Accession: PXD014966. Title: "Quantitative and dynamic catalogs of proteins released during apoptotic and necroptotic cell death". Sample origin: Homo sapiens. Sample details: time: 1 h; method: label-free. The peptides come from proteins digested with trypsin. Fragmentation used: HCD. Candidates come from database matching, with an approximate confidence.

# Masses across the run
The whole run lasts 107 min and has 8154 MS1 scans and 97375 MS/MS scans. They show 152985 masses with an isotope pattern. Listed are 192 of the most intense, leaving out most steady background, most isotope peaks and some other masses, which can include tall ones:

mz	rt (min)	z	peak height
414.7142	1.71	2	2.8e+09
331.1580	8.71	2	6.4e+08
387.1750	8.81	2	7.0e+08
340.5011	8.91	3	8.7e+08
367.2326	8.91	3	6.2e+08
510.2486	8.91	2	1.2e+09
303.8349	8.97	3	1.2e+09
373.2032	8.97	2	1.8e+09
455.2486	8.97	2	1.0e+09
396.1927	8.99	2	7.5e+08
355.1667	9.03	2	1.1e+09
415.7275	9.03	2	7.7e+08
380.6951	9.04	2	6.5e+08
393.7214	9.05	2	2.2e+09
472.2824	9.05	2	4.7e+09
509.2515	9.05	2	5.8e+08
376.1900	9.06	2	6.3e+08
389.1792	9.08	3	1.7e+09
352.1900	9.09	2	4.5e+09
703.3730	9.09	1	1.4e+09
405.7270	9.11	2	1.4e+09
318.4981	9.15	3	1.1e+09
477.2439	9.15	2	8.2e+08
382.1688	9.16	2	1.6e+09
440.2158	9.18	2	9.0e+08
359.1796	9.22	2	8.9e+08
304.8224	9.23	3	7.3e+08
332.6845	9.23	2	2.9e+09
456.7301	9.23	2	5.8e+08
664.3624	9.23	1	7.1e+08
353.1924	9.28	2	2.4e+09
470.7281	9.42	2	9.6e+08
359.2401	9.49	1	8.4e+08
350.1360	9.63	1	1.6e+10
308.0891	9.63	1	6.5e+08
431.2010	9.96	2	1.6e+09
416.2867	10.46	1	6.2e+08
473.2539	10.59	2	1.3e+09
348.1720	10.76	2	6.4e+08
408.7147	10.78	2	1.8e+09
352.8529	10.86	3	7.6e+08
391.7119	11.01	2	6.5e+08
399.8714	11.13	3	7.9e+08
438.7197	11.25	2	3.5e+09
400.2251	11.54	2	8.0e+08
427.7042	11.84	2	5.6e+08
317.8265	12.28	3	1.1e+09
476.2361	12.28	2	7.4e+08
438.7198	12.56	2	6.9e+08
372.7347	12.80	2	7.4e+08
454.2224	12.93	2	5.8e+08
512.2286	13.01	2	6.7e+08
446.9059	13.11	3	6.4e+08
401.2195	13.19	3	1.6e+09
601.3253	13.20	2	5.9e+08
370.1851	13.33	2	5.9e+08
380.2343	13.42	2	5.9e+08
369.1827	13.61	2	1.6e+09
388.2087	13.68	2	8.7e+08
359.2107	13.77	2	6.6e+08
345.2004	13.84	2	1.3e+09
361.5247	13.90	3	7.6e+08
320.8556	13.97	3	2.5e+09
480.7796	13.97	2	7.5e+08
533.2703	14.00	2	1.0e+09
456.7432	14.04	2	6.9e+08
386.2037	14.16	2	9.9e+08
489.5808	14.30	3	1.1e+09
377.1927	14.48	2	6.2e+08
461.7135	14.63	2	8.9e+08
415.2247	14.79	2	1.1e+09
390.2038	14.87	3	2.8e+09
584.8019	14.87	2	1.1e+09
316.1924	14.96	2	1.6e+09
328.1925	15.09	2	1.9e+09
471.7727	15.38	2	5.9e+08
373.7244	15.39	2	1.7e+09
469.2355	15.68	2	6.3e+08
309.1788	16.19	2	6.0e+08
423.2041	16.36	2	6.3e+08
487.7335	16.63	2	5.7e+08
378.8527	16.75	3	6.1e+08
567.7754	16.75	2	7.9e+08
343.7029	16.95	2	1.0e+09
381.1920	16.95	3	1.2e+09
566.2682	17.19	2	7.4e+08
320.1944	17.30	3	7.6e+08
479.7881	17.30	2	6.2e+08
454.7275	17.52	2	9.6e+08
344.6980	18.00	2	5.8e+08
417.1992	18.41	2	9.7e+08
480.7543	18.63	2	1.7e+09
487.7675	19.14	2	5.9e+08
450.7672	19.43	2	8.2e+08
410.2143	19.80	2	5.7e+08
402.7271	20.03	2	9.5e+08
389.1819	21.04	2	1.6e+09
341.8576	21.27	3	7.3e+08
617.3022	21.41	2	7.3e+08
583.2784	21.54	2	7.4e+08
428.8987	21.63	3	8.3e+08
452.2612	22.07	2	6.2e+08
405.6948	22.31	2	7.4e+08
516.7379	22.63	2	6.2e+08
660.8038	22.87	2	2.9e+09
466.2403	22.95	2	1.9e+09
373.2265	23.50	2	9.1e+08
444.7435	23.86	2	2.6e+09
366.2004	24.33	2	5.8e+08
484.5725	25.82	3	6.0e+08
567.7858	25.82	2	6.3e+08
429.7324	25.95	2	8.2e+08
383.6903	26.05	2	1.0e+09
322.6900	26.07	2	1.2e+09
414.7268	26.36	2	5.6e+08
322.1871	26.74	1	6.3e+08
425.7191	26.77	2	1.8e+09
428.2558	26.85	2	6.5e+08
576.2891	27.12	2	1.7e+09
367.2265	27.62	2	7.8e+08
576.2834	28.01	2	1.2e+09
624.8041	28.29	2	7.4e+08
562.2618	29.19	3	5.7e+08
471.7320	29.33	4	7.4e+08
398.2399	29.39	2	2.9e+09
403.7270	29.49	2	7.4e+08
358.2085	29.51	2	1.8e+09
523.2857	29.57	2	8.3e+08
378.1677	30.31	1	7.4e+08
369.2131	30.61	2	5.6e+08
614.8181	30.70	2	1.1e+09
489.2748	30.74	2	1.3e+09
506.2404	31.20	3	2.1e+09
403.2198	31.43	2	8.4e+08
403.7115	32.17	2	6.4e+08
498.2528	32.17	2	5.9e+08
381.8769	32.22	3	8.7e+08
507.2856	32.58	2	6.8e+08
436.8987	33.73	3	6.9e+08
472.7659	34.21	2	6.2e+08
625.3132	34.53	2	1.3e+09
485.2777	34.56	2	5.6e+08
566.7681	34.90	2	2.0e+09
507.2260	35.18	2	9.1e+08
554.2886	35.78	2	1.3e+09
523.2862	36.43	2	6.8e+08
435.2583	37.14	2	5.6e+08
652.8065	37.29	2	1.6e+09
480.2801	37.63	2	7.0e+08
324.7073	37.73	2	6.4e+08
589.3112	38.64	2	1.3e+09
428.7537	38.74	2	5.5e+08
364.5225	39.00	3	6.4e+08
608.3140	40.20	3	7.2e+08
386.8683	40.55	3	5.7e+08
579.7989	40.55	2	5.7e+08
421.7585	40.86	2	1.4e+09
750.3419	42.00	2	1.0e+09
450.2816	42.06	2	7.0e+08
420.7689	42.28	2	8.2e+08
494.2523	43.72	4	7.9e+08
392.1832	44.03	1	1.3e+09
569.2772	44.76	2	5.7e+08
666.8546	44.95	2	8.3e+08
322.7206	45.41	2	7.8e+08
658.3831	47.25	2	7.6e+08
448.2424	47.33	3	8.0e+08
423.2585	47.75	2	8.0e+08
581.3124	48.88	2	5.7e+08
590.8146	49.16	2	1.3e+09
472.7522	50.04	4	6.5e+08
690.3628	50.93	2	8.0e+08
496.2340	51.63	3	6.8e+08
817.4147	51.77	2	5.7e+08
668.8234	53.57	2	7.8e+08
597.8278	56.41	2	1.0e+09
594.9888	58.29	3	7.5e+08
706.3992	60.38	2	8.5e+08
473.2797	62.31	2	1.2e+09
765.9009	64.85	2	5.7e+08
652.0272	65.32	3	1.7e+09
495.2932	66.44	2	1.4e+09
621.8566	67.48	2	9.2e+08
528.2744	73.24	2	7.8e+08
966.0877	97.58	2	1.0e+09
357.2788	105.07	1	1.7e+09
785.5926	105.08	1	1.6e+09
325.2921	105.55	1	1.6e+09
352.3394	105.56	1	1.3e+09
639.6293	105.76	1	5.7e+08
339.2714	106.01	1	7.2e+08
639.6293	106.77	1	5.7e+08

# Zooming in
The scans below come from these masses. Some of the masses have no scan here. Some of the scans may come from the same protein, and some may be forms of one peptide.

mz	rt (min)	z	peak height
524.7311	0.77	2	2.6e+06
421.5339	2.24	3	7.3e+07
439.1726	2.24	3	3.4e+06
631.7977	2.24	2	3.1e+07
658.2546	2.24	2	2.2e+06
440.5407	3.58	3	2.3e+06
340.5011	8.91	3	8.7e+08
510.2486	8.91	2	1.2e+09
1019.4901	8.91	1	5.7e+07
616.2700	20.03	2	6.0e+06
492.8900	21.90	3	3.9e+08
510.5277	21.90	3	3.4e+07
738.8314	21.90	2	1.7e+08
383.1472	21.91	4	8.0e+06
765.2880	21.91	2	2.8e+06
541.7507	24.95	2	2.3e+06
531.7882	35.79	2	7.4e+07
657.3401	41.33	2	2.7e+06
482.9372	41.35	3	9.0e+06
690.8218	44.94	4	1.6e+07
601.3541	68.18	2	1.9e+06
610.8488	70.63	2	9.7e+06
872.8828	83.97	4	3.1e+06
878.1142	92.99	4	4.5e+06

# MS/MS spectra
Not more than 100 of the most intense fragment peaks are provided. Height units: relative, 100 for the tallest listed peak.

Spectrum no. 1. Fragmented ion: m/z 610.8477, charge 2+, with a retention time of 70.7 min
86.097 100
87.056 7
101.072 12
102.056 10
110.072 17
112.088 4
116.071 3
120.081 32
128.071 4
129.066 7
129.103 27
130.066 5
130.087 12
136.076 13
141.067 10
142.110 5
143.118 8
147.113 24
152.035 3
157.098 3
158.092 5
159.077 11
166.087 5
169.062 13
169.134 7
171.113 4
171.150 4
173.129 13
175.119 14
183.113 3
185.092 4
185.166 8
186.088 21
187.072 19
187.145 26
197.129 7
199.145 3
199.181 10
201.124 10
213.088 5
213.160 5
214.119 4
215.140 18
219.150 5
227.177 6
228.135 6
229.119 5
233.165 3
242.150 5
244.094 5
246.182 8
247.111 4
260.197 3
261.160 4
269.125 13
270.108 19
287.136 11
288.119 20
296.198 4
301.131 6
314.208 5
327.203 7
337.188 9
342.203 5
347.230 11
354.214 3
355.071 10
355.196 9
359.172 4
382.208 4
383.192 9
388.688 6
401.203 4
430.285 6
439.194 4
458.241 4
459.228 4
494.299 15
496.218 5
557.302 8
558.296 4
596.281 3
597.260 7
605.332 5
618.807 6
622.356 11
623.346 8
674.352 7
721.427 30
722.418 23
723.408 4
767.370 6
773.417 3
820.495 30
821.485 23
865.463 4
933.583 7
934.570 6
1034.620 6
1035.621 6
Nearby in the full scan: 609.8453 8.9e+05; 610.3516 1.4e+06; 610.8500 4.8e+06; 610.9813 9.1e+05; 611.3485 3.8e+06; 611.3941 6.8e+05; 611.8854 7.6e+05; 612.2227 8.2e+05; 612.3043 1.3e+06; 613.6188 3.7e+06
Peak identities:
| m/z | ion |
|---|---|
| 86.10 | imm L/I |
| 120.08 | imm F |
| 721.43 | y6 |
| 820.50 | y7 |
| 129.10 | y1-18 |
| 147.11 | y1 |
| 288.12 | b3 |
| 187.07 | b2 |
| 270.11 | b3-18 |
| 494.30 | y4 |
| 169.06 | b2-18 |
| 101.07 | imm Q |
| 130.09 | y1-17 |
| 159.08 | a2 |
| 622.36 | y5 |
| 347.23 | y3 |
| 383.19 | b4-18 |
| 246.18 | y2 |
| 327.20 | int. VVQ |
| 933.58 | y8 |
| 1035.62 | y9 iso1 |
| 1034.62 | y9 |
| 605.33 | y5-17 |
| 314.21 | int. TLV |
| 296.20 | int. TLV-18 |
| 401.20 | b4 |
Top hit: GQ(+0.98)TLVVQFTVK [likely]
From: Calreticulin (CALR, P27797), if the peptide is right

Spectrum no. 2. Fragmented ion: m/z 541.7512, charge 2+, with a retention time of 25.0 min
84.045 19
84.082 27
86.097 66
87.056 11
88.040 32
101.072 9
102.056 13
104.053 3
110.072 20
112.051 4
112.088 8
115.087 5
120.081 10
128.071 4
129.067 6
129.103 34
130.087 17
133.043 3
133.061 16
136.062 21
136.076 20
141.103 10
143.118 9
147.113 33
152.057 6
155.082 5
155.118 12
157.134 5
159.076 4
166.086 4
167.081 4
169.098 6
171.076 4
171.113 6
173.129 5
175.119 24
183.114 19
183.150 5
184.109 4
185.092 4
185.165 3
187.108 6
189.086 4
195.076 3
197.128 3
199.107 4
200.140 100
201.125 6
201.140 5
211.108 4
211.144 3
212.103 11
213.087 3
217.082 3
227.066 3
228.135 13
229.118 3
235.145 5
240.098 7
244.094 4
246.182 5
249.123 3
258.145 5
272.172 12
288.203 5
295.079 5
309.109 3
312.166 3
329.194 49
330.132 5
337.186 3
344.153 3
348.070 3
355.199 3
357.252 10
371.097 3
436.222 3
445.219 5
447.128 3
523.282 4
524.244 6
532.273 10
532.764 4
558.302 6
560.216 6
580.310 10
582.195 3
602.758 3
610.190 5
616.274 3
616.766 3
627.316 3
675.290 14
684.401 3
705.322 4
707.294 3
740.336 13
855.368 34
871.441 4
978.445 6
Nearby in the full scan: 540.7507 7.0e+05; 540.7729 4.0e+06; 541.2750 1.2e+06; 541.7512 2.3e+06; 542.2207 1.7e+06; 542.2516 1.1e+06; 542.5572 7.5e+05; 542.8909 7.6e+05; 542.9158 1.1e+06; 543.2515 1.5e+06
Peak identities:
| m/z | ion |
|---|---|
| 200.14 | a2 |
| 86.10 | imm L/I |
| 855.37 | y8 |
| 129.10 | y1-18 |
| 147.11 | y1 |
| 88.04 | imm D |
| 84.08 | imm K-17 |
| 136.08 | imm Y |
| 130.09 | y1-17 |
| 228.14 | b2 |
| 740.34 | y7 |
| 87.06 | a1 |
| 580.31 | y6 |
| 560.22 | b5 |
| 246.18 | y2 |
| 211.11 | b2-17 |
| 133.04 | imm C(cam) |
Top hit: NIDC(+57.02)GGGYVK [near certain]
From: Calreticulin (CALR, P27797)

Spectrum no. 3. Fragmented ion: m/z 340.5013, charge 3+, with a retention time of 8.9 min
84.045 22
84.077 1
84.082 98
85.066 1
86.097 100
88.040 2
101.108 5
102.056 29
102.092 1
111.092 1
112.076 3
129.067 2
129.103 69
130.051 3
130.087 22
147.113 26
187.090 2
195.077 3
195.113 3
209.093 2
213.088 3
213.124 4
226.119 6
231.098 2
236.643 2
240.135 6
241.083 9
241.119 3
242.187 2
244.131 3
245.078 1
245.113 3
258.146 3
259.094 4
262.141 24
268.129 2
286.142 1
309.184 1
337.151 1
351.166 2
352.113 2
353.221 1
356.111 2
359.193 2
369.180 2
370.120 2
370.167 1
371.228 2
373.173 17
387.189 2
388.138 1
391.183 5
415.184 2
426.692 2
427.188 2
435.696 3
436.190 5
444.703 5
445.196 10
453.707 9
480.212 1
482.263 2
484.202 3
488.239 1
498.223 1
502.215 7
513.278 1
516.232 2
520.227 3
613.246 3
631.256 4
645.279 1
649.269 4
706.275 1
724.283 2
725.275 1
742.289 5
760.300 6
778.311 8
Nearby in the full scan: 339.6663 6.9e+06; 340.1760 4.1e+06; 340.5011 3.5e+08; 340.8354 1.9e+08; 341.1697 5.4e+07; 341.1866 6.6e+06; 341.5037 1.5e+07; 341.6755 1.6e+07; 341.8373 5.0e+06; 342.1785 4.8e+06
Peak identities:
| m/z | ion |
|---|---|
| 86.10 | imm L/I |
| 84.08 | imm K-17 |
| 129.10 | y1-18 |
| 102.06 | imm E |
| 147.11 | y1 |
| 262.14 | y2 |
| 130.09 | y1-17 |
| 84.05 | imm E-18 |
| 373.17 | y3-18 |
| 445.20 | y7-17(2+) |
| 241.08 | int. EE-18 |
| 453.71 | y7(2+) |
| 778.31 | y6 |
| 502.22 | y4-18 |
| 240.14 | int. KE-18 |
| 760.30 | y6-18 |
| 101.11 | imm K |
| 444.70 | y7-18(2+) |
| 391.18 | y3 |
| 649.27 | y5 |
| 631.26 | y5-18 |
| 259.09 | int. EE |
| 244.13 | y2-18 |
| 520.23 | y4 |
| 258.15 | int. KE |
| 245.11 | y2-17 |
| 88.04 | imm D |
| 242.19 | b2 |
| 231.10 | int. EE-28 |
| 387.19 | int. KEE |
| 516.23 | int. KEEE |
| 371.23 | b3 |
| 369.18 | int. KEE-18 |
| 482.26 | b4-18 |
| 187.09 | y3-18(2+) |
| 388.14 | int. EEE |
| 353.22 | b3-18 |
| 245.08 | int. ED |
Top hit: LKEEEEDK [near certain]
From: Calreticulin (CALR, P27797)

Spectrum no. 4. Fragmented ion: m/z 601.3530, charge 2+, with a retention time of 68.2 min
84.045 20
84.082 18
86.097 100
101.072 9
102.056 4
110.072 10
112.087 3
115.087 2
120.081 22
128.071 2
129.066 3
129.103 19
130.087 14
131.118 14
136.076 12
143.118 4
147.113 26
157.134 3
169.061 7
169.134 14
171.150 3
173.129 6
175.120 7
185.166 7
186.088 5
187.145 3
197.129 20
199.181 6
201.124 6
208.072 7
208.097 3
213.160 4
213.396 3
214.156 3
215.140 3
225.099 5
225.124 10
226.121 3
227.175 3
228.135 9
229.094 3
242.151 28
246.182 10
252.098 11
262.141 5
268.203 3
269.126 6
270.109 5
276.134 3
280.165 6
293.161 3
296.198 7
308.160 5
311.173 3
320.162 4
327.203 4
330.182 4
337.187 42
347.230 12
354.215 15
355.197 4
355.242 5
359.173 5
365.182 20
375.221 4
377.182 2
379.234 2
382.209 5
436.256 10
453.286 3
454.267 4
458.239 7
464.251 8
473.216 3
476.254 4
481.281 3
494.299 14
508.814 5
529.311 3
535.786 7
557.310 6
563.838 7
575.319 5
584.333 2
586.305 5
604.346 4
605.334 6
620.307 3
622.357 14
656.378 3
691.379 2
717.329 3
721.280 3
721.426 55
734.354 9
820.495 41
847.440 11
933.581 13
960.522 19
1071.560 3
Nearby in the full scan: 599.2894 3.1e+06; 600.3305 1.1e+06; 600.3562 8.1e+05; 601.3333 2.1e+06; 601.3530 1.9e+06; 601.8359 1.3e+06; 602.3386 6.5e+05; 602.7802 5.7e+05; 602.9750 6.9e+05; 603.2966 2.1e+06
Peak identities:
| m/z | ion |
|---|---|
| 86.10 | imm L/I |
| 721.43 | y6 |
| 820.50 | y7 |
| 147.11 | y1 |
| 120.08 | imm F |
| 365.18 | b4-17 |
| 197.13 | int. T(-18.01)L |
| 84.05 | imm Q-17 |
| 129.10 | y1-18 |
| 84.08 | imm K-17 |
| 354.22 | a4 |
| 130.09 | y1-17 |
| 494.30 | y4 |
| 622.36 | y5 |
| 169.13 | int. T(-18.01)L-28 |
| 933.58 | y8 |
| 347.23 | y3 |
| 252.10 | b3-17 |
| 246.18 | y2 |
| 101.07 | imm Q |
| 228.14 | int. VQ |
| 464.25 | b5-17 |
| 296.20 | int. T(-18.01)LV |
| 185.17 | int. LV-28 |
| 563.84 | y10-18(2+) |
| 169.06 | b2-17 |
| 605.33 | y5-17 |
| 173.13 | int. TV-28 |
| 201.12 | int. TV |
| 269.13 | b3 |
| 186.09 | b2 |
| 508.81 | y9(2+) |
| 382.21 | b4 |
| 359.17 | int. QFT-18 |
| 213.16 | int. LV |
| 327.20 | int. VVQ |
| 476.25 | int. VQFT |
| 604.35 | y5-18 |
| 481.28 | b5 |
| 453.29 | a5 |
| 276.13 | int. QF |
| 691.38 | b7-17 |
| 377.18 | int. QFT |
Top hit: GQT(-18.01)LVVQFTVK [very likely]
From: Calreticulin (CALR, P27797)

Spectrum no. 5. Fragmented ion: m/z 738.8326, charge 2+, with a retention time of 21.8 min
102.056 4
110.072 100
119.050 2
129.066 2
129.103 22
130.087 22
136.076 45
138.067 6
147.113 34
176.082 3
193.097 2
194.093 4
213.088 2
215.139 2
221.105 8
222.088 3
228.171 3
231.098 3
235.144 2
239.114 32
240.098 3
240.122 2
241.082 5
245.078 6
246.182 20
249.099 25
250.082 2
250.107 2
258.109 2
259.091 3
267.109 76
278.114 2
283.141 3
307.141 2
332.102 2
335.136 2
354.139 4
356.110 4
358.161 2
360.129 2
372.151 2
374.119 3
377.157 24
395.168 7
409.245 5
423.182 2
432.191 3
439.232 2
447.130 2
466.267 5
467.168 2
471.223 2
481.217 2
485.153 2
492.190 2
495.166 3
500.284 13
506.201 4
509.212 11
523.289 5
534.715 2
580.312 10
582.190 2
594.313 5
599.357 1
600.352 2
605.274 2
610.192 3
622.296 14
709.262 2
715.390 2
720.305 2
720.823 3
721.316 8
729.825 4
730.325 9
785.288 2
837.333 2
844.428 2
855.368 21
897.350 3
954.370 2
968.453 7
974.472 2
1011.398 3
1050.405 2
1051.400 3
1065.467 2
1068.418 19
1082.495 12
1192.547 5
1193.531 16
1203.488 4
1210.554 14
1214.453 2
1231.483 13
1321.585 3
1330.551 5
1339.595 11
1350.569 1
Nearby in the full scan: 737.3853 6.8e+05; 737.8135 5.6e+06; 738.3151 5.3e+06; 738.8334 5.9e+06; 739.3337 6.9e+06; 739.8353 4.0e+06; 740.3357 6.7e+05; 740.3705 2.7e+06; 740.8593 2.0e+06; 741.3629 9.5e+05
Against scan 2, this peptide measures about 394.16 Da heavier. Recurring here: that scan's y1, y2, y6 and y8. Shifted by that mass: that scan's b2 to 622.30 (b5 here), b5 to 954.37 (b8 here).
Peak identities:
| m/z | ion |
|---|---|
| 110.07 | imm H |
| 267.11 | b2 |
| 136.08 | imm Y |
| 147.11 | y1 |
| 239.11 | a2 |
| 249.10 | b2-18 |
| 377.16 | b3-18 |
| 129.10 | y1-18 |
| 130.09 | y1-17 |
| 855.37 | y8 |
| 246.18 | y2 |
| 1068.42 | b10 |
| 1193.53 | y11-17 |
| 1210.55 | y11 |
| 622.30 | b5 |
| 1231.48 | b11 |
| 1082.50 | y10 |
| 1339.60 | y12 |
| 509.21 | b4 |
| 580.31 | y6 |
| 730.33 | prec-17(2+) |
| 395.17 | b3 |
| 968.45 | y9 |
| 409.25 | y3 |
| 466.27 | y4 |
| 1330.55 | b12 |
| 523.29 | y5 |
| 1192.55 | y11-18 |
| 1203.49 | a11 |
| 506.20 | b9(2+) |
| 729.83 | prec-18(2+) |
| 102.06 | imm E |
| 354.14 | int. EQN-18 |
| 228.17 | y2-18 |
| 897.35 | b7 |
| 1051.40 | b10-17 |
| 1321.59 | y12-18 |
| 1011.40 | b9 |
| 240.10 | int. EQ-18 |
| 332.10 | int. C(+57.02)GGG |
| 492.19 | b4-17 |
| 1214.45 | b11-17 |
| 481.22 | a4 |
| 258.11 | int. EQ |
| 534.72 | b10(2+) |
| 1065.47 | y10-17 |
| 1050.41 | b10-18 |
| 954.37 | b8 |
| 278.11 | int. GGY |
| 335.14 | int. GGGY |
| 605.27 | b5-17 |
| 471.22 | int. QNID |
| 372.15 | int. EQN |
Top hit: HEQNIDC(+57.02)GGGYVK [near certain]
From: Calreticulin (CALR, P27797)

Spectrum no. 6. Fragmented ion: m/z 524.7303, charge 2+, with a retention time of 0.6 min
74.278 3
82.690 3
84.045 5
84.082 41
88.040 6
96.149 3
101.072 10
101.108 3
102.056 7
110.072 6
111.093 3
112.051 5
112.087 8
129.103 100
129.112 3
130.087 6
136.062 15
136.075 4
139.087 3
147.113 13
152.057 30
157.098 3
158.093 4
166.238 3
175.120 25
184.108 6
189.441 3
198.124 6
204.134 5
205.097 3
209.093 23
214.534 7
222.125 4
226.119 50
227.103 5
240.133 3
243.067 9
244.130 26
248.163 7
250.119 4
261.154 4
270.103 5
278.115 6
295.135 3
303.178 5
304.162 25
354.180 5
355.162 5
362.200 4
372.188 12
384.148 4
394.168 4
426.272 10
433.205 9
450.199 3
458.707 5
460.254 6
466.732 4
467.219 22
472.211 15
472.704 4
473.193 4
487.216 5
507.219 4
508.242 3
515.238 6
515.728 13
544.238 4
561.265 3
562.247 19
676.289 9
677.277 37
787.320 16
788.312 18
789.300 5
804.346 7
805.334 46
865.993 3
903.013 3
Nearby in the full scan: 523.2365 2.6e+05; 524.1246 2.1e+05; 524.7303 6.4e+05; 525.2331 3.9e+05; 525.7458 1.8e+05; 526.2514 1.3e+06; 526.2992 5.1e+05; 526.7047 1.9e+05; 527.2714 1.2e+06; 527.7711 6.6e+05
Peak identities:
| m/z | ion |
|---|---|
| 226.12 | b2-18 |
| 805.33 | y6 |
| 84.08 | imm K-17 |
| 677.28 | y5 |
| 244.13 | b2 |
| 304.16 | y2 |
| 175.12 | y1 |
| 467.22 | y7(2+) |
| 562.25 | y4 |
| 788.31 | y6-17 |
| 787.32 | y6-18 |
| 515.73 | prec-18(2+) |
| 372.19 | b3 |
| 101.07 | imm Q |
| 433.21 | y3 |
| 112.09 | imm R-17 |
| 102.06 | imm E |
| 88.04 | a1 |
| 227.10 | b2-17 |
| 355.16 | b3-17 |
| 354.18 | b3-18 |
| 458.71 | y7-17(2+) |
| 84.05 | imm E-18 |
| 487.22 | b4 |
| 544.24 | y4-18 |
| 158.09 | y1-17 |
| 394.17 | y6-18(2+) |
| 101.11 | imm K |
| 129.11 | imm R |
Top hit: DKQDEEQ(+0.98)R [near certain]
From: Calreticulin (CALR, P27797)

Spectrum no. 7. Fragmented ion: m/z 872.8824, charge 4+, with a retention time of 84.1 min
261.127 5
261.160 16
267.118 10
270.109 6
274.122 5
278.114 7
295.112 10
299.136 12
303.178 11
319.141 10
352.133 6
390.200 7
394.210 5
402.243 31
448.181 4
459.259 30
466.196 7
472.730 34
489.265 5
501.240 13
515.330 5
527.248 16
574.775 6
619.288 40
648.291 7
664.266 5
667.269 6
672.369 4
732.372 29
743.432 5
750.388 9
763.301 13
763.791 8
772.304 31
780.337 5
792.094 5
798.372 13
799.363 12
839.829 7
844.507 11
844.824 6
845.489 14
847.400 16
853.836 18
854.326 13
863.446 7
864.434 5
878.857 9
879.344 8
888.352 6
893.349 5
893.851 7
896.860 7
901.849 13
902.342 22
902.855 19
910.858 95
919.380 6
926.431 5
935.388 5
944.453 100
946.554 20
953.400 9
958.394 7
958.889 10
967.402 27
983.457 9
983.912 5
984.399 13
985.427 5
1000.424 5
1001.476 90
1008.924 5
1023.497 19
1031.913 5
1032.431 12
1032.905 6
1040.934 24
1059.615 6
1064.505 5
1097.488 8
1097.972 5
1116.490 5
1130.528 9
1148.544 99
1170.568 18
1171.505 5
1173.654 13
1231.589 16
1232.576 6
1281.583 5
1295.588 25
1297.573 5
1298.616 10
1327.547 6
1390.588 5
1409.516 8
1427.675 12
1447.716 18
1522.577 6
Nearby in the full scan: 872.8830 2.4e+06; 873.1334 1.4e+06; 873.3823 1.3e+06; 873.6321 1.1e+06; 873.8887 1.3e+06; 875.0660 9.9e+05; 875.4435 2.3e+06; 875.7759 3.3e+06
Peak identities:
| m/z | ion |
|---|---|
| 944.45 | y9 |
| 1148.54 | y11 |
| 1001.48 | y10 |
| 619.29 | y6 |
| 472.73 | y9(2+) |
| 459.26 | y5 |
| 732.37 | y7 |
| 1295.59 | y12 |
| 1040.93 | b18(2+) |
| 527.25 | int. PNSLD |
| 261.16 | b2 |
| 847.40 | y8 |
| 501.24 | y10(2+) |
| 299.14 | int. PNS |
| 295.11 | int. M(+15.99)F |
| 267.12 | int. M(+15.99)F-28 |
| 1130.53 | y11-18 |
| 983.46 | y10-18 |
| 648.29 | y12(2+) |
| 278.11 | int. YN |
| 574.78 | y11(2+) |
| 270.11 | int. GPD |
| 352.13 | int. M(+15.99)FG |
| 1000.42 | y18-17(2+) |
| 261.13 | int. IM(+15.99) |
| 983.91 | b17(2+) |
| 274.12 | int. IC(+57.02) |
| 672.37 | b6 |
Top hit: LFPNSLDQTDM(+15.99)HGDSEYNIM(+15.99)FGPDIC(+57.02)GPGTK [very likely]
From: Calreticulin (CALR, P27797)

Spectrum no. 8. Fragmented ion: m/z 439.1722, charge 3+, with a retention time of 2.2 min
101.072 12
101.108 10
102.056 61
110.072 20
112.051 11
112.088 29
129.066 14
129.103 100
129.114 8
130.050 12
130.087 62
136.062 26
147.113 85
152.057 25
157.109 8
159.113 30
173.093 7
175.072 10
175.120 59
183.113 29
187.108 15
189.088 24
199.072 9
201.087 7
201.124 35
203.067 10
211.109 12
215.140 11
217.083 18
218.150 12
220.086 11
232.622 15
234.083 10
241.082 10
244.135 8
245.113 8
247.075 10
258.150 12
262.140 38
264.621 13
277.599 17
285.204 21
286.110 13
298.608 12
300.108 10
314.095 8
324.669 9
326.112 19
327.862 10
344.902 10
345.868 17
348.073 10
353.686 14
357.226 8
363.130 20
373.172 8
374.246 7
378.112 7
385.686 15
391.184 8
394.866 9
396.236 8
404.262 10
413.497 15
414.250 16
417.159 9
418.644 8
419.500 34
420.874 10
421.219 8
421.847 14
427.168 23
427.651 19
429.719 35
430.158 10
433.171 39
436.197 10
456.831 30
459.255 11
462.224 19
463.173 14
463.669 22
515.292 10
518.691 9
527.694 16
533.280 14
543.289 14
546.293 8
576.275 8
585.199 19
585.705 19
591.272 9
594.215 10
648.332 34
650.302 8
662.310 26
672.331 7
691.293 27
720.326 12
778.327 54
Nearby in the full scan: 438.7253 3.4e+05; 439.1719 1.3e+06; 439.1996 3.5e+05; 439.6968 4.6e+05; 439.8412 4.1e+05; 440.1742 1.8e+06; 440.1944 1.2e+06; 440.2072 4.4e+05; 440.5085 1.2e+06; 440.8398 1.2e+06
Peak identities:
| m/z | ion |
|---|---|
| 129.10 | y1-18 |
| 147.11 | y1 |
| 130.09 | y1-17 |
| 102.06 | imm E |
| 433.17 | prec-18(3+) |
| 262.14 | y2 |
| 112.09 | imm R-17 |
| 285.20 | b2 |
| 363.13 | b5(2+) |
| 462.22 | y4 |
| 427.65 | b6(2+) |
| 585.71 | b9(2+) iso1 |
| 585.20 | b9(2+) |
| 527.69 | b8(2+) |
| 414.25 | b3 |
| 543.29 | b4 |
| 463.17 | b7(2+) |
| 101.11 | imm K |
| 518.69 | b8-18(2+) |
| 591.27 | y5 |
| 391.18 | y3 |
| 373.17 | y3-18 |
| 245.11 | y2-17 |
| 418.64 | b6-18(2+) |
| 129.11 | a1 |
| 396.24 | b3-18 |
| 244.14 | y2-18 |
| 378.11 | y6-18(2+) |
Top hit: RKEEEEAEDK with an iron(III) ion in place of three protons (+52.911 Da); the site is not settled [very likely]
From: Calreticulin (CALR, P27797)

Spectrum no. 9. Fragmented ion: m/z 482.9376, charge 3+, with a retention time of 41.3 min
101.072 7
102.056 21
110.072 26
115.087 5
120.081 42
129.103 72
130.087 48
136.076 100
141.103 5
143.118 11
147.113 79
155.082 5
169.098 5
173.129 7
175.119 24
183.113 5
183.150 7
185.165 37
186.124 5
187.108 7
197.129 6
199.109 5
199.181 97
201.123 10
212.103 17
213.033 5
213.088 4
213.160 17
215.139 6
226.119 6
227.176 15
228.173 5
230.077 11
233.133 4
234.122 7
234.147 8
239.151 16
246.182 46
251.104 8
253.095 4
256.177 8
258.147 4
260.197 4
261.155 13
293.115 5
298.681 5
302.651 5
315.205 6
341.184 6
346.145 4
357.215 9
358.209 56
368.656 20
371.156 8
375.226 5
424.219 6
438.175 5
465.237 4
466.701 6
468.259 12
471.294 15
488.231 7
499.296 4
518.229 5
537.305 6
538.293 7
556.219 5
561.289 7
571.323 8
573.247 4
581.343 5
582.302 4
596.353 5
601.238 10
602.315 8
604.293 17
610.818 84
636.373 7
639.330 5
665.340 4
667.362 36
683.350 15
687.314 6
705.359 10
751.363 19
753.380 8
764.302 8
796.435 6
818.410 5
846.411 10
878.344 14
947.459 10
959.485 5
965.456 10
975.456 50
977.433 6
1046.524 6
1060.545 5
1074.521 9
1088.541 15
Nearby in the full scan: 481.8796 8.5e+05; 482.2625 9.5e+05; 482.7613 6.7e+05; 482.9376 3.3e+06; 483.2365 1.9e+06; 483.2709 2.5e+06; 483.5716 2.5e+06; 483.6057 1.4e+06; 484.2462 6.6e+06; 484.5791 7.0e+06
Peak identities:
| m/z | ion |
|---|---|
| 136.08 | imm Y |
| 199.18 | a2 |
| 610.82 | y10(2+) |
| 147.11 | y1 |
| 129.10 | y1-18 |
| 130.09 | y1-17 |
| 246.18 | y2 |
| 667.36 | y11(2+) |
| 102.06 | imm E |
| 227.18 | b2 |
| 468.26 | int. VRPD |
| 965.46 | y8 |
| 357.22 | y3-18 |
| 753.38 | y6 |
| 538.29 | y4 |
| 561.29 | y9(2+) |
| 228.17 | y2-18 |
| 375.23 | y3 |
| 639.33 | y5 |
Top hit: LIVRPDNTYEVK [near certain]
From: Calreticulin (CALR, P27797)

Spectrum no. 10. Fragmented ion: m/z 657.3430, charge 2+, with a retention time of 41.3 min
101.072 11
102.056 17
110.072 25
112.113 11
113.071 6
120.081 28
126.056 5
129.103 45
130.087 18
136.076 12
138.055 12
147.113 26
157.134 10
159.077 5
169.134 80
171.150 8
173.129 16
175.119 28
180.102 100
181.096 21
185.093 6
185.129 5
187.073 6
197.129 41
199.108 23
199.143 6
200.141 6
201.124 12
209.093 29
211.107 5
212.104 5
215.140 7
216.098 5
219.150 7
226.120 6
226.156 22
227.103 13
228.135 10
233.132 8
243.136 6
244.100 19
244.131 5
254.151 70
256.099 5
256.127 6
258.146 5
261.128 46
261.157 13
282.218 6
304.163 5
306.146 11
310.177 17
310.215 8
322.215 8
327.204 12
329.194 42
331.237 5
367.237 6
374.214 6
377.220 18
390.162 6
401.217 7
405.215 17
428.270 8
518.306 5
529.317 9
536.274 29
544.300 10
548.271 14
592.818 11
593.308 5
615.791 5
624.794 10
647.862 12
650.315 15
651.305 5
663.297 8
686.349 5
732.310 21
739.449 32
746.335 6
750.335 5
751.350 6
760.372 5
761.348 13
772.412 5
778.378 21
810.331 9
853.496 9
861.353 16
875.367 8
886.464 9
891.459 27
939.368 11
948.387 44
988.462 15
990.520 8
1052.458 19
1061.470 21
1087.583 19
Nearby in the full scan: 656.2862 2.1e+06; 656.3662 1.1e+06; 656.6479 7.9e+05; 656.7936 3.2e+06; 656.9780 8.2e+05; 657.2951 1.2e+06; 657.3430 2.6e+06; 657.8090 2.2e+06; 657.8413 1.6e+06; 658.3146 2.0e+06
Peak identities:
| m/z | ion |
|---|---|
| 129.10 | y1-18 |
| 209.09 | b2-18 |
| 536.27 | y4 |
| 891.46 | y7 |
| 147.11 | y1 |
| 199.11 | a2 |
| 778.38 | y6 |
| 1087.58 | y9 |
| 130.09 | y1-17 |
| 405.22 | b4-18 |
| 102.06 | a1 |
| 310.18 | y2 |
| 650.32 | y5 |
| 761.35 | y6-17 |
| 227.10 | b2 |
| 136.08 | imm Y |
| 592.82 | y10(2+) |
| 101.07 | imm Q |
| 306.15 | b3-18 |
| 544.30 | y9(2+) |
| 990.52 | y8 |
| 310.22 | int. PVI |
| 760.37 | y6-18 |
| 518.31 | b5-18 |
Top hit: EPPVIQNPEYK [near certain]
From: Calreticulin (CALR, P27797)

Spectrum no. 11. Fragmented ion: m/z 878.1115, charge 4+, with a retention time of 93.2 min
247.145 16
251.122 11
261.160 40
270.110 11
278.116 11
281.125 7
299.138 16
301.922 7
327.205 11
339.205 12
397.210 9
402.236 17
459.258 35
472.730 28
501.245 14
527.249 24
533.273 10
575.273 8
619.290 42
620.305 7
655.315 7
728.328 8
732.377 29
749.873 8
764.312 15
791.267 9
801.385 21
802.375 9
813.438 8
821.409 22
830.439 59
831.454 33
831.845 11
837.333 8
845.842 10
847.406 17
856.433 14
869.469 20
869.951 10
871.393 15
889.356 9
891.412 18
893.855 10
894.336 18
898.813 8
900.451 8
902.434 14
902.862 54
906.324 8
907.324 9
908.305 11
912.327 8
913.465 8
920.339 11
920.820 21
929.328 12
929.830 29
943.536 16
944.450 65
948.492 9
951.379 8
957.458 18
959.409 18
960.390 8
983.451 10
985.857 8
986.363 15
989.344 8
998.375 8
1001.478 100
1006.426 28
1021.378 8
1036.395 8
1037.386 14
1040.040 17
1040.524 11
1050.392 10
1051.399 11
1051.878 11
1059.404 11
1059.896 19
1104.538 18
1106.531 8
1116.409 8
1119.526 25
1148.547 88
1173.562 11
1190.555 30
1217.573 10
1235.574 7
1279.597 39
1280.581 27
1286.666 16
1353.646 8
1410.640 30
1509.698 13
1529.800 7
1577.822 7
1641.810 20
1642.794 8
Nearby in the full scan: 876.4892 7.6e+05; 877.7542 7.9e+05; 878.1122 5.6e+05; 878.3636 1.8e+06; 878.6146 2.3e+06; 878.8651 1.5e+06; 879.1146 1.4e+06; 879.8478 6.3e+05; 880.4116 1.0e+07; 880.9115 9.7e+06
Peak identities:
| m/z | ion |
|---|---|
| 1001.48 | y10 |
| 1148.55 | y11 |
| 944.45 | y9 |
| 619.29 | y6 |
| 261.16 | b2 |
| 1279.60 | y12 |
| 459.26 | y5 |
| 732.38 | y7 |
| 472.73 | y9(2+) |
| 527.25 | int. PNSLD |
| 920.82 | b16(2+) |
| 891.41 | y16-17(2+) |
| 847.41 | y8 |
| 402.24 | y4 |
| 299.14 | int. PNS |
| 501.25 | y10(2+) |
| 1059.40 | b18(2+) |
| 270.11 | int. GPD |
| 1051.40 | y28(3+) |
| 983.45 | y10-18 |
| 1050.39 | b18-18(2+) |
| 912.33 | b16-17(2+) |
| 281.13 | int. PNS-18 |
Top hit: LFPNSLDQTDMHGDSEYNIMFGPDIC(+57.02)GPGTK and an iron(III) ion in place of three protons (+52.911 Da), position not fixed by the fragments [toss-up]
From: Calreticulin (CALR, P27797), if the peptide is right

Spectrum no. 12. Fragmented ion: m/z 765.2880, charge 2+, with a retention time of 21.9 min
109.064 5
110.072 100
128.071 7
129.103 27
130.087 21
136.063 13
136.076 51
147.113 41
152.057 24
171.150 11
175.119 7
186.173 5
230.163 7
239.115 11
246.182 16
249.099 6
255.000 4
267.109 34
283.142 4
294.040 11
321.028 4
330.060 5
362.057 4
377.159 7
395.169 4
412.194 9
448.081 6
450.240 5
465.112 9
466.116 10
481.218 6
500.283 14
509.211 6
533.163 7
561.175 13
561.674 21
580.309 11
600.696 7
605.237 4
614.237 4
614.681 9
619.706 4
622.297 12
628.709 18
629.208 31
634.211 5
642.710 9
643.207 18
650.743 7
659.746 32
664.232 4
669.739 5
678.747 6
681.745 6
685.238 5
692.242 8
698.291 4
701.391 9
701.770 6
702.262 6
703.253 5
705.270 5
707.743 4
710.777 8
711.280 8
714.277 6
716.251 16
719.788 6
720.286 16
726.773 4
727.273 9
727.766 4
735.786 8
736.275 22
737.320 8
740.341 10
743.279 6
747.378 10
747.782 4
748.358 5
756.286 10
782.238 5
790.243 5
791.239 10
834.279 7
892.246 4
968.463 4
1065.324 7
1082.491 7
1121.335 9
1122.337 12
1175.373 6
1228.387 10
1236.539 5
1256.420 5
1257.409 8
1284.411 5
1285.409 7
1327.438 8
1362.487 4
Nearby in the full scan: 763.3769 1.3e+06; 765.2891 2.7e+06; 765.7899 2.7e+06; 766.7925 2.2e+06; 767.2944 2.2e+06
Against scan 5, this peptide measures about 52.91 Da heavier. Shared peaks include scan 5's b2, b3, b4, b5, y1, y2 and y6. Shifted by that mass, divided by the ion's charge: that scan's b10 to 1121.34, b10(2+) to 561.18, b11 to 1284.41.
Peak identities:
| m/z | ion |
|---|---|
| 110.07 | imm H |
| 136.08 | imm Y |
| 147.11 | y1 |
| 267.11 | b2 |
| 129.10 | y1-18 |
| 130.09 | y1-17 |
| 246.18 | y2 |
| 561.18 | b10(2+) |
| 622.30 | b5 |
| 239.12 | a2 |
| 580.31 | y6 |
| 740.34 | y7 |
| 756.29 | prec-18(2+) |
| 642.71 | b11(2+) |
| 1121.34 | b10 |
| 692.24 | b12(2+) |
| 1285.41 | b11 iso1 |
| 377.16 | b3-18 |
| 481.22 | a4 |
| 249.10 | b2-18 |
| 509.21 | b4 |
| 790.24 | b6 |
| 1284.41 | b11 |
| 395.17 | b3 |
Top hit: HEQNIDC(+57.02)GGGYVK and an iron(III) ion in place of three protons (+52.911 Da), position not fixed by the fragments [very likely]
From: Calreticulin (CALR, P27797)

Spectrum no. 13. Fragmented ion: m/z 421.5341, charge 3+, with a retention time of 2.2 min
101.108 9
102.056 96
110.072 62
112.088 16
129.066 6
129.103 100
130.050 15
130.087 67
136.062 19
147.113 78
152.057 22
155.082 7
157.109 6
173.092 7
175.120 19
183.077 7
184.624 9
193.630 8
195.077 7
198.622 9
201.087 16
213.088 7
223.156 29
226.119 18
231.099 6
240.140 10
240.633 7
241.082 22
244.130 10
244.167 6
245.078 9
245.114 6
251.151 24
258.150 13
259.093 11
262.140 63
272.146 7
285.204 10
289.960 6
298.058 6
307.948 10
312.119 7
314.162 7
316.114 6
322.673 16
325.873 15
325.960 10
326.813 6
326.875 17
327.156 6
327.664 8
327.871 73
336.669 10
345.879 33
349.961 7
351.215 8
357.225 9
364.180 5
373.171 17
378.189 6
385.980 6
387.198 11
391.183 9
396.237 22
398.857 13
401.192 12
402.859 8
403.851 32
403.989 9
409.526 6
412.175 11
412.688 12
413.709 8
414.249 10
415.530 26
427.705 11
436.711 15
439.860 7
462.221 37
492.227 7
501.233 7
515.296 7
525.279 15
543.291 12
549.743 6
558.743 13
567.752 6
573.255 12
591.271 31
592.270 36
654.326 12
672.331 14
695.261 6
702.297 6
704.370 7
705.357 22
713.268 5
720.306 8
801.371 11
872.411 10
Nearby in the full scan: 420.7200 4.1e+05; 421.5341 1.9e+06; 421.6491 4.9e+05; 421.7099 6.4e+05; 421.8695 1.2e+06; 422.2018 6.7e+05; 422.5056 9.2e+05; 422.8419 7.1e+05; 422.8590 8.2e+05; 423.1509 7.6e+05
Against scan 8, this peptide measures about 52.91 Da lighter. Recurring here: scan 8's b2, b3, b4, y1, y2, y3, y4 and y5. Moved by the same mass, divided by the ion's charge: that scan's b5(2+) to 336.67, b6(2+) to 401.19, b7(2+) to 436.71, b8(2+) to 501.23, b9(2+) to 558.74.
Peak identities:
| m/z | ion |
|---|---|
| 129.10 | y1-18 |
| 102.06 | imm E |
| 147.11 | y1 |
| 130.09 | y1-17 |
| 262.14 | y2 |
| 462.22 | y4 |
| 591.27 | y5 |
| 415.53 | prec-18(3+) |
| 396.24 | b3-18 |
| 373.17 | y3-18 |
| 112.09 | imm R-17 |
| 436.71 | b7(2+) |
| 525.28 | b4-18 |
| 672.33 | b5 |
| 558.74 | b9(2+) |
| 543.29 | b4 |
| 401.19 | b6(2+) |
| 573.26 | y5-18 |
| 654.33 | b5-18 |
| 801.37 | b6 |
| 427.71 | b7-18(2+) |
| 336.67 | b5(2+) |
| 872.41 | b7 |
| 414.25 | b3 |
| 244.13 | y2-18 |
| 285.20 | b2 |
| 198.62 | b3-18(2+) |
| 391.18 | y3 |
| 101.11 | imm K |
| 720.31 | y6 |
| 327.66 | b5-18(2+) |
| 272.15 | b4(2+) |
| 501.23 | b8(2+) |
| 492.23 | b8-18(2+) |
| 515.30 | a4 |
| 316.11 | int. AED |
| 245.11 | y2-17 |
| 549.74 | b9-18(2+) |
| 702.30 | y6-18 |
Top hit: RKEEEEAEDK [near certain]
From: Calreticulin (CALR, P27797)

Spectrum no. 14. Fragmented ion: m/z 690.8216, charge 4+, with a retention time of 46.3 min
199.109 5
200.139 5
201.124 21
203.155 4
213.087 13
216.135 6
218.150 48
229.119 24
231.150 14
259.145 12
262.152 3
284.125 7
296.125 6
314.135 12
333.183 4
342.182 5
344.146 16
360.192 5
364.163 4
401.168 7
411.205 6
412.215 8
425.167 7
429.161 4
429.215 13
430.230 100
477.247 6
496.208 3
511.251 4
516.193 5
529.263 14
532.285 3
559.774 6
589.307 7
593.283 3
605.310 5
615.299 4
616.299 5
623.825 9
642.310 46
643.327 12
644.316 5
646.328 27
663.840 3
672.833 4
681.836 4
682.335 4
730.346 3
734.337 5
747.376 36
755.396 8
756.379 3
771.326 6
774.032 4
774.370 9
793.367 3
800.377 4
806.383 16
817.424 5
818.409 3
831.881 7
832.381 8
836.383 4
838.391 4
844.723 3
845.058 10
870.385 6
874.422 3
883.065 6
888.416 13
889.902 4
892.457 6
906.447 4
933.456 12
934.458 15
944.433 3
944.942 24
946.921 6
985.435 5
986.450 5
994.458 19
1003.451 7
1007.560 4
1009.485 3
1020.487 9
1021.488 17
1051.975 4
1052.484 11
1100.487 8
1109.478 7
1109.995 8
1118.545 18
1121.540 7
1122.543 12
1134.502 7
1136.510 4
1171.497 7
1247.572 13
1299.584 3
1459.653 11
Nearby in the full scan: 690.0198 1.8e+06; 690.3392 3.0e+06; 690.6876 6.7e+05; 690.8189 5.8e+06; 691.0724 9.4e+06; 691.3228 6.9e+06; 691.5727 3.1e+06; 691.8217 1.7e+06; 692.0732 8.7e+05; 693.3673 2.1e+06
Peak identities:
| m/z | ion |
|---|---|
| 430.23 | y4 |
| 218.15 | y2 |
| 642.31 | y6 |
| 944.94 | y16(2+) |
| 229.12 | b2 |
| 201.12 | a2 |
| 1118.55 | y10 |
| 1021.49 | y9 |
| 806.38 | y21(3+) |
| 344.15 | b3 |
| 529.26 | int. PTDSK |
| 213.09 | int. DP |
| 314.14 | int. DPT |
| 845.06 | y22(3+) iso1 |
| 623.83 | y11(2+) |
| 774.37 | y13(2+) |
| 832.38 | y14(2+) iso1 |
| 412.22 | y4-18 |
| 755.40 | y7 |
| 401.17 | int. PTDS |
| 831.88 | y14(2+) |
| 284.13 | int. PDA |
| 425.17 | int. PDPD |
| 1003.45 | b17(2+) |
| 870.39 | b15(2+) |
| 883.07 | y23(3+) |
| 216.14 | int. SK |
| 477.25 | int. PEHI |
| 892.46 | y8 |
| 296.13 | int. DPT-18 |
| 559.77 | y10(2+) |
| 771.33 | int. PEDWDK |
| 200.14 | y2-18 |
| 199.11 | int. PT |
| 333.18 | y3 |
| 364.16 | int. PEH |
| 429.16 | int. DDPT |
| 511.25 | y9(2+) |
| 672.83 | y12-17(2+) |
| 774.03 | y20(3+) |
| 844.72 | y22(3+) |
| 496.21 | int. PDPDA |
Top hit: IDDPTDSKPEDWDKPEHIPDPDAK [near certain]
From: Calreticulin (CALR, P27797)

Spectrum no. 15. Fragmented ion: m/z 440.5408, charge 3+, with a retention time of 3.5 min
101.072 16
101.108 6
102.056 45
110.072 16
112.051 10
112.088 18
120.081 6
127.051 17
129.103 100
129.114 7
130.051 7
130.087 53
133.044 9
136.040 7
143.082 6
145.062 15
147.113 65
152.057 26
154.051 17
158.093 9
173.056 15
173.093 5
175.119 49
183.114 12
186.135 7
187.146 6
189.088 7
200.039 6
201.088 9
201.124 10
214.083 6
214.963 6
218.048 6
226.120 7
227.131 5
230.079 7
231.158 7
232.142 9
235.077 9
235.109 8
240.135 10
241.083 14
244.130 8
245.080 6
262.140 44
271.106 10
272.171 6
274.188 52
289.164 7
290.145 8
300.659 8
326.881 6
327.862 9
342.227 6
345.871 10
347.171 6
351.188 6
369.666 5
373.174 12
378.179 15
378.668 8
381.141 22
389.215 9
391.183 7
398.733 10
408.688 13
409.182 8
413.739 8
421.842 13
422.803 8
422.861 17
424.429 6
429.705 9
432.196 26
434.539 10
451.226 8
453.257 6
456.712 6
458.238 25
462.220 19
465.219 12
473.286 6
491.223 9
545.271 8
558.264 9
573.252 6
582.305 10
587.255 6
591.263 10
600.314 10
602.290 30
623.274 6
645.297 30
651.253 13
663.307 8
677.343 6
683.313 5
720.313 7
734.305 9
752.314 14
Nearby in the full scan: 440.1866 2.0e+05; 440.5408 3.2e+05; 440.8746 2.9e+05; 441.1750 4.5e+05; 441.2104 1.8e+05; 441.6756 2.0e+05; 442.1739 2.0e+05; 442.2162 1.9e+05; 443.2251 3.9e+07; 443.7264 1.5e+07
Relative to scan 13, this peptide measures about 57.02 Da heavier. Recurring here: scan 13's y1, y2, y3, y4, y5 and y6. Moved by the same mass, divided by the ion's charge: that scan's b2 to 342.23, b4 to 600.31, b4(2+) to 300.66, b6(2+) to 429.71, b7(2+) to 465.22.
Peak identities:
| m/z | ion |
|---|---|
| 129.10 | y1-18 |
| 147.11 | y1 |
| 130.09 | y1-17 |
| 102.06 | imm E |
| 262.14 | y2 |
| 462.22 | y4 |
| 112.09 | imm R-17 |
| 373.17 | y3-18 |
| 465.22 | b7(2+) |
| 582.31 | b4-18 |
| 434.54 | prec-18(3+) |
| 591.26 | y5 |
| 600.31 | b4 |
| 429.71 | b6(2+) |
| 244.13 | y2-18 |
| 300.66 | b4(2+) |
| 129.11 | imm R |
| 720.31 | y6 |
| 186.14 | a1 |
| 391.18 | y3 |
| 453.26 | b3-18 |
| 101.11 | imm K |
| 573.25 | y5-18 |
| 342.23 | b2 |
| 587.26 | b9(2+) |
| 456.71 | b7-17(2+) |
| 227.13 | b3-18(2+) |
Top hit: (+57.02)-RKEEEEAEDK [likely]
From: Calreticulin (CALR, P27797), if the peptide is right

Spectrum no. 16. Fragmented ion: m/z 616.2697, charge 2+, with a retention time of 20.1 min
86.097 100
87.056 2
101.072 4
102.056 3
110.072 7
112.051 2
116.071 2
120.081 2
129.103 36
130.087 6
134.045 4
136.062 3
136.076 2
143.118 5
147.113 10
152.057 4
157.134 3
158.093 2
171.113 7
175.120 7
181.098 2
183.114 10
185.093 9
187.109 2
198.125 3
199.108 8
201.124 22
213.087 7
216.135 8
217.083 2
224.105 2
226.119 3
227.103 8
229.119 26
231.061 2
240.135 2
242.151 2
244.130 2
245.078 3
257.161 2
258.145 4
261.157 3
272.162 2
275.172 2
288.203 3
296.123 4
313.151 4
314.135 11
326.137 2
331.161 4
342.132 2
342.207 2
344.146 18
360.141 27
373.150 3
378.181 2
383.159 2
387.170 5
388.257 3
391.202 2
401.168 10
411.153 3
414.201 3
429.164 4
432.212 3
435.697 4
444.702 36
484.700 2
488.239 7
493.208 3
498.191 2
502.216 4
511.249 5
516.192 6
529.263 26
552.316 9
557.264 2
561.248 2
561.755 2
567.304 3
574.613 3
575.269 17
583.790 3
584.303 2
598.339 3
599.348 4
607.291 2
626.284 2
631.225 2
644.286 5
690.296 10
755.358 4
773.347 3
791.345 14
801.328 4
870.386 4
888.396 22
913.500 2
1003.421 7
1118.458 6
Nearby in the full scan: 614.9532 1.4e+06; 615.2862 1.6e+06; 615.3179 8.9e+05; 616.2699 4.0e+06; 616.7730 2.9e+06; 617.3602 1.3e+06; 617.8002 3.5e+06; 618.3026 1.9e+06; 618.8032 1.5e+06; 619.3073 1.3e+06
Peak identities:
| m/z | ion |
|---|---|
| 86.10 | imm L/I |
| 444.70 | y8(2+) |
| 360.14 | y3 |
| 229.12 | b2 |
| 529.26 | int. PTDSK |
| 201.12 | a2 |
| 888.40 | y8 |
| 344.15 | b3 |
| 575.27 | y5 |
| 791.35 | y7 |
| 314.14 | int. DPT |
| 690.30 | y6 |
| 401.17 | int. PTDS |
| 185.09 | int. DP-28 |
| 227.10 | int. PE |
| 199.11 | int. PT |
| 216.14 | int. SK |
| 1003.42 | y9 |
| 213.09 | int. DP |
| 488.24 | y4 |
| 171.11 | int. PT-28 |
| 1118.46 | y10 |
| 387.17 | y7-18(2+) |
| 429.16 | int. DDPT |
| 134.05 | y1 |
| 870.39 | y8-18 |
| 331.16 | int. DSK |
| 296.12 | int. DPT-18 |
| 435.70 | y8-18(2+) |
| 502.22 | y9(2+) |
| 313.15 | int. DSK-18 |
| 102.06 | imm E |
| 493.21 | y9-18(2+) |
| 432.21 | int. TDSK |
| 245.08 | y2-18 |
| 198.13 | int. SK-18 |
| 181.10 | int. PT-18 |
| 326.14 | b3-18 |
| 557.26 | y5-18 |
| 231.06 | int. DD |
| 217.08 | int. TD |
| 342.13 | y3-18 |
Top hit: IDDPTDSKPED [near certain]
From: Calreticulin (CALR, P27797)

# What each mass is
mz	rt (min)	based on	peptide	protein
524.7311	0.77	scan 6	DKQDEEQ(+0.98)R	CALR
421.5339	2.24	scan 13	RKEEEEAEDK	CALR
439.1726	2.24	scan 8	RKEEEEAEDK plus an iron(III) ion in place of three protons (+52.911 Da), site not determined	CALR
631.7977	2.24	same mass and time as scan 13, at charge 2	RKEEEEAEDK	CALR
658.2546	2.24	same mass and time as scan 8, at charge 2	RKEEEEAEDK, carrying an iron(III) ion in place of three protons (+52.911 Da) at an undetermined site	CALR
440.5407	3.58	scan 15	(+57.02)-RKEEEEAEDK (uncertain)	CALR, if the peptide is right
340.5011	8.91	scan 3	LKEEEEDK	CALR
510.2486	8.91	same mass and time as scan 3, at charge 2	LKEEEEDK	CALR
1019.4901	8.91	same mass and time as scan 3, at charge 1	LKEEEEDK	CALR
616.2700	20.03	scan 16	IDDPTDSKPED	CALR
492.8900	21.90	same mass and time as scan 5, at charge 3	HEQNIDC(+57.02)GGGYVK	CALR
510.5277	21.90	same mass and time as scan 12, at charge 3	HEQNIDC(+57.02)GGGYVK with an iron(III) ion in place of three protons (+52.911 Da) (unlocalised)	CALR
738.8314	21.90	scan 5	HEQNIDC(+57.02)GGGYVK	CALR
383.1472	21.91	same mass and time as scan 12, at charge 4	HEQNIDC(+57.02)GGGYVK plus an iron(III) ion in place of three protons (+52.911 Da), site not determined	CALR
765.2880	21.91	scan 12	HEQNIDC(+57.02)GGGYVK + an iron(III) ion in place of three protons (+52.911 Da) (site open)	CALR
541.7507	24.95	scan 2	NIDC(+57.02)GGGYVK	CALR
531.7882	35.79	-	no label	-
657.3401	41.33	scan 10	EPPVIQNPEYK	CALR
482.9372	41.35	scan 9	LIVRPDNTYEVK	CALR
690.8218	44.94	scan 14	IDDPTDSKPEDWDKPEHIPDPDAK	CALR
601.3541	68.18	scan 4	GQT(-18.01)LVVQFTVK	CALR
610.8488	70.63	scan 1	GQ(+0.98)TLVVQFTVK (uncertain)	CALR, if the peptide is right
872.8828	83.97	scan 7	LFPNSLDQTDM(+15.99)HGDSEYNIM(+15.99)FGPDIC(+57.02)GPGTK	CALR
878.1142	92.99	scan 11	LFPNSLDQTDMHGDSEYNIMFGPDIC(+57.02)GPGTK plus an iron(III) ion in place of three protons (+52.911 Da), site not determined (only a guess)	CALR, if the peptide is right

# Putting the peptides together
- Scans 2, 3, 4, 5, 6, 7, 8, 9, 10, 12, 13, 14 and 16: 11 peptides of Calreticulin (CALR, P27797). These scans cover residues 88-142, 174-185, 225-248, 262-272, 359-374 and 376-385 of its 417 residues. Scans 1, 11 and 15 may belong here too.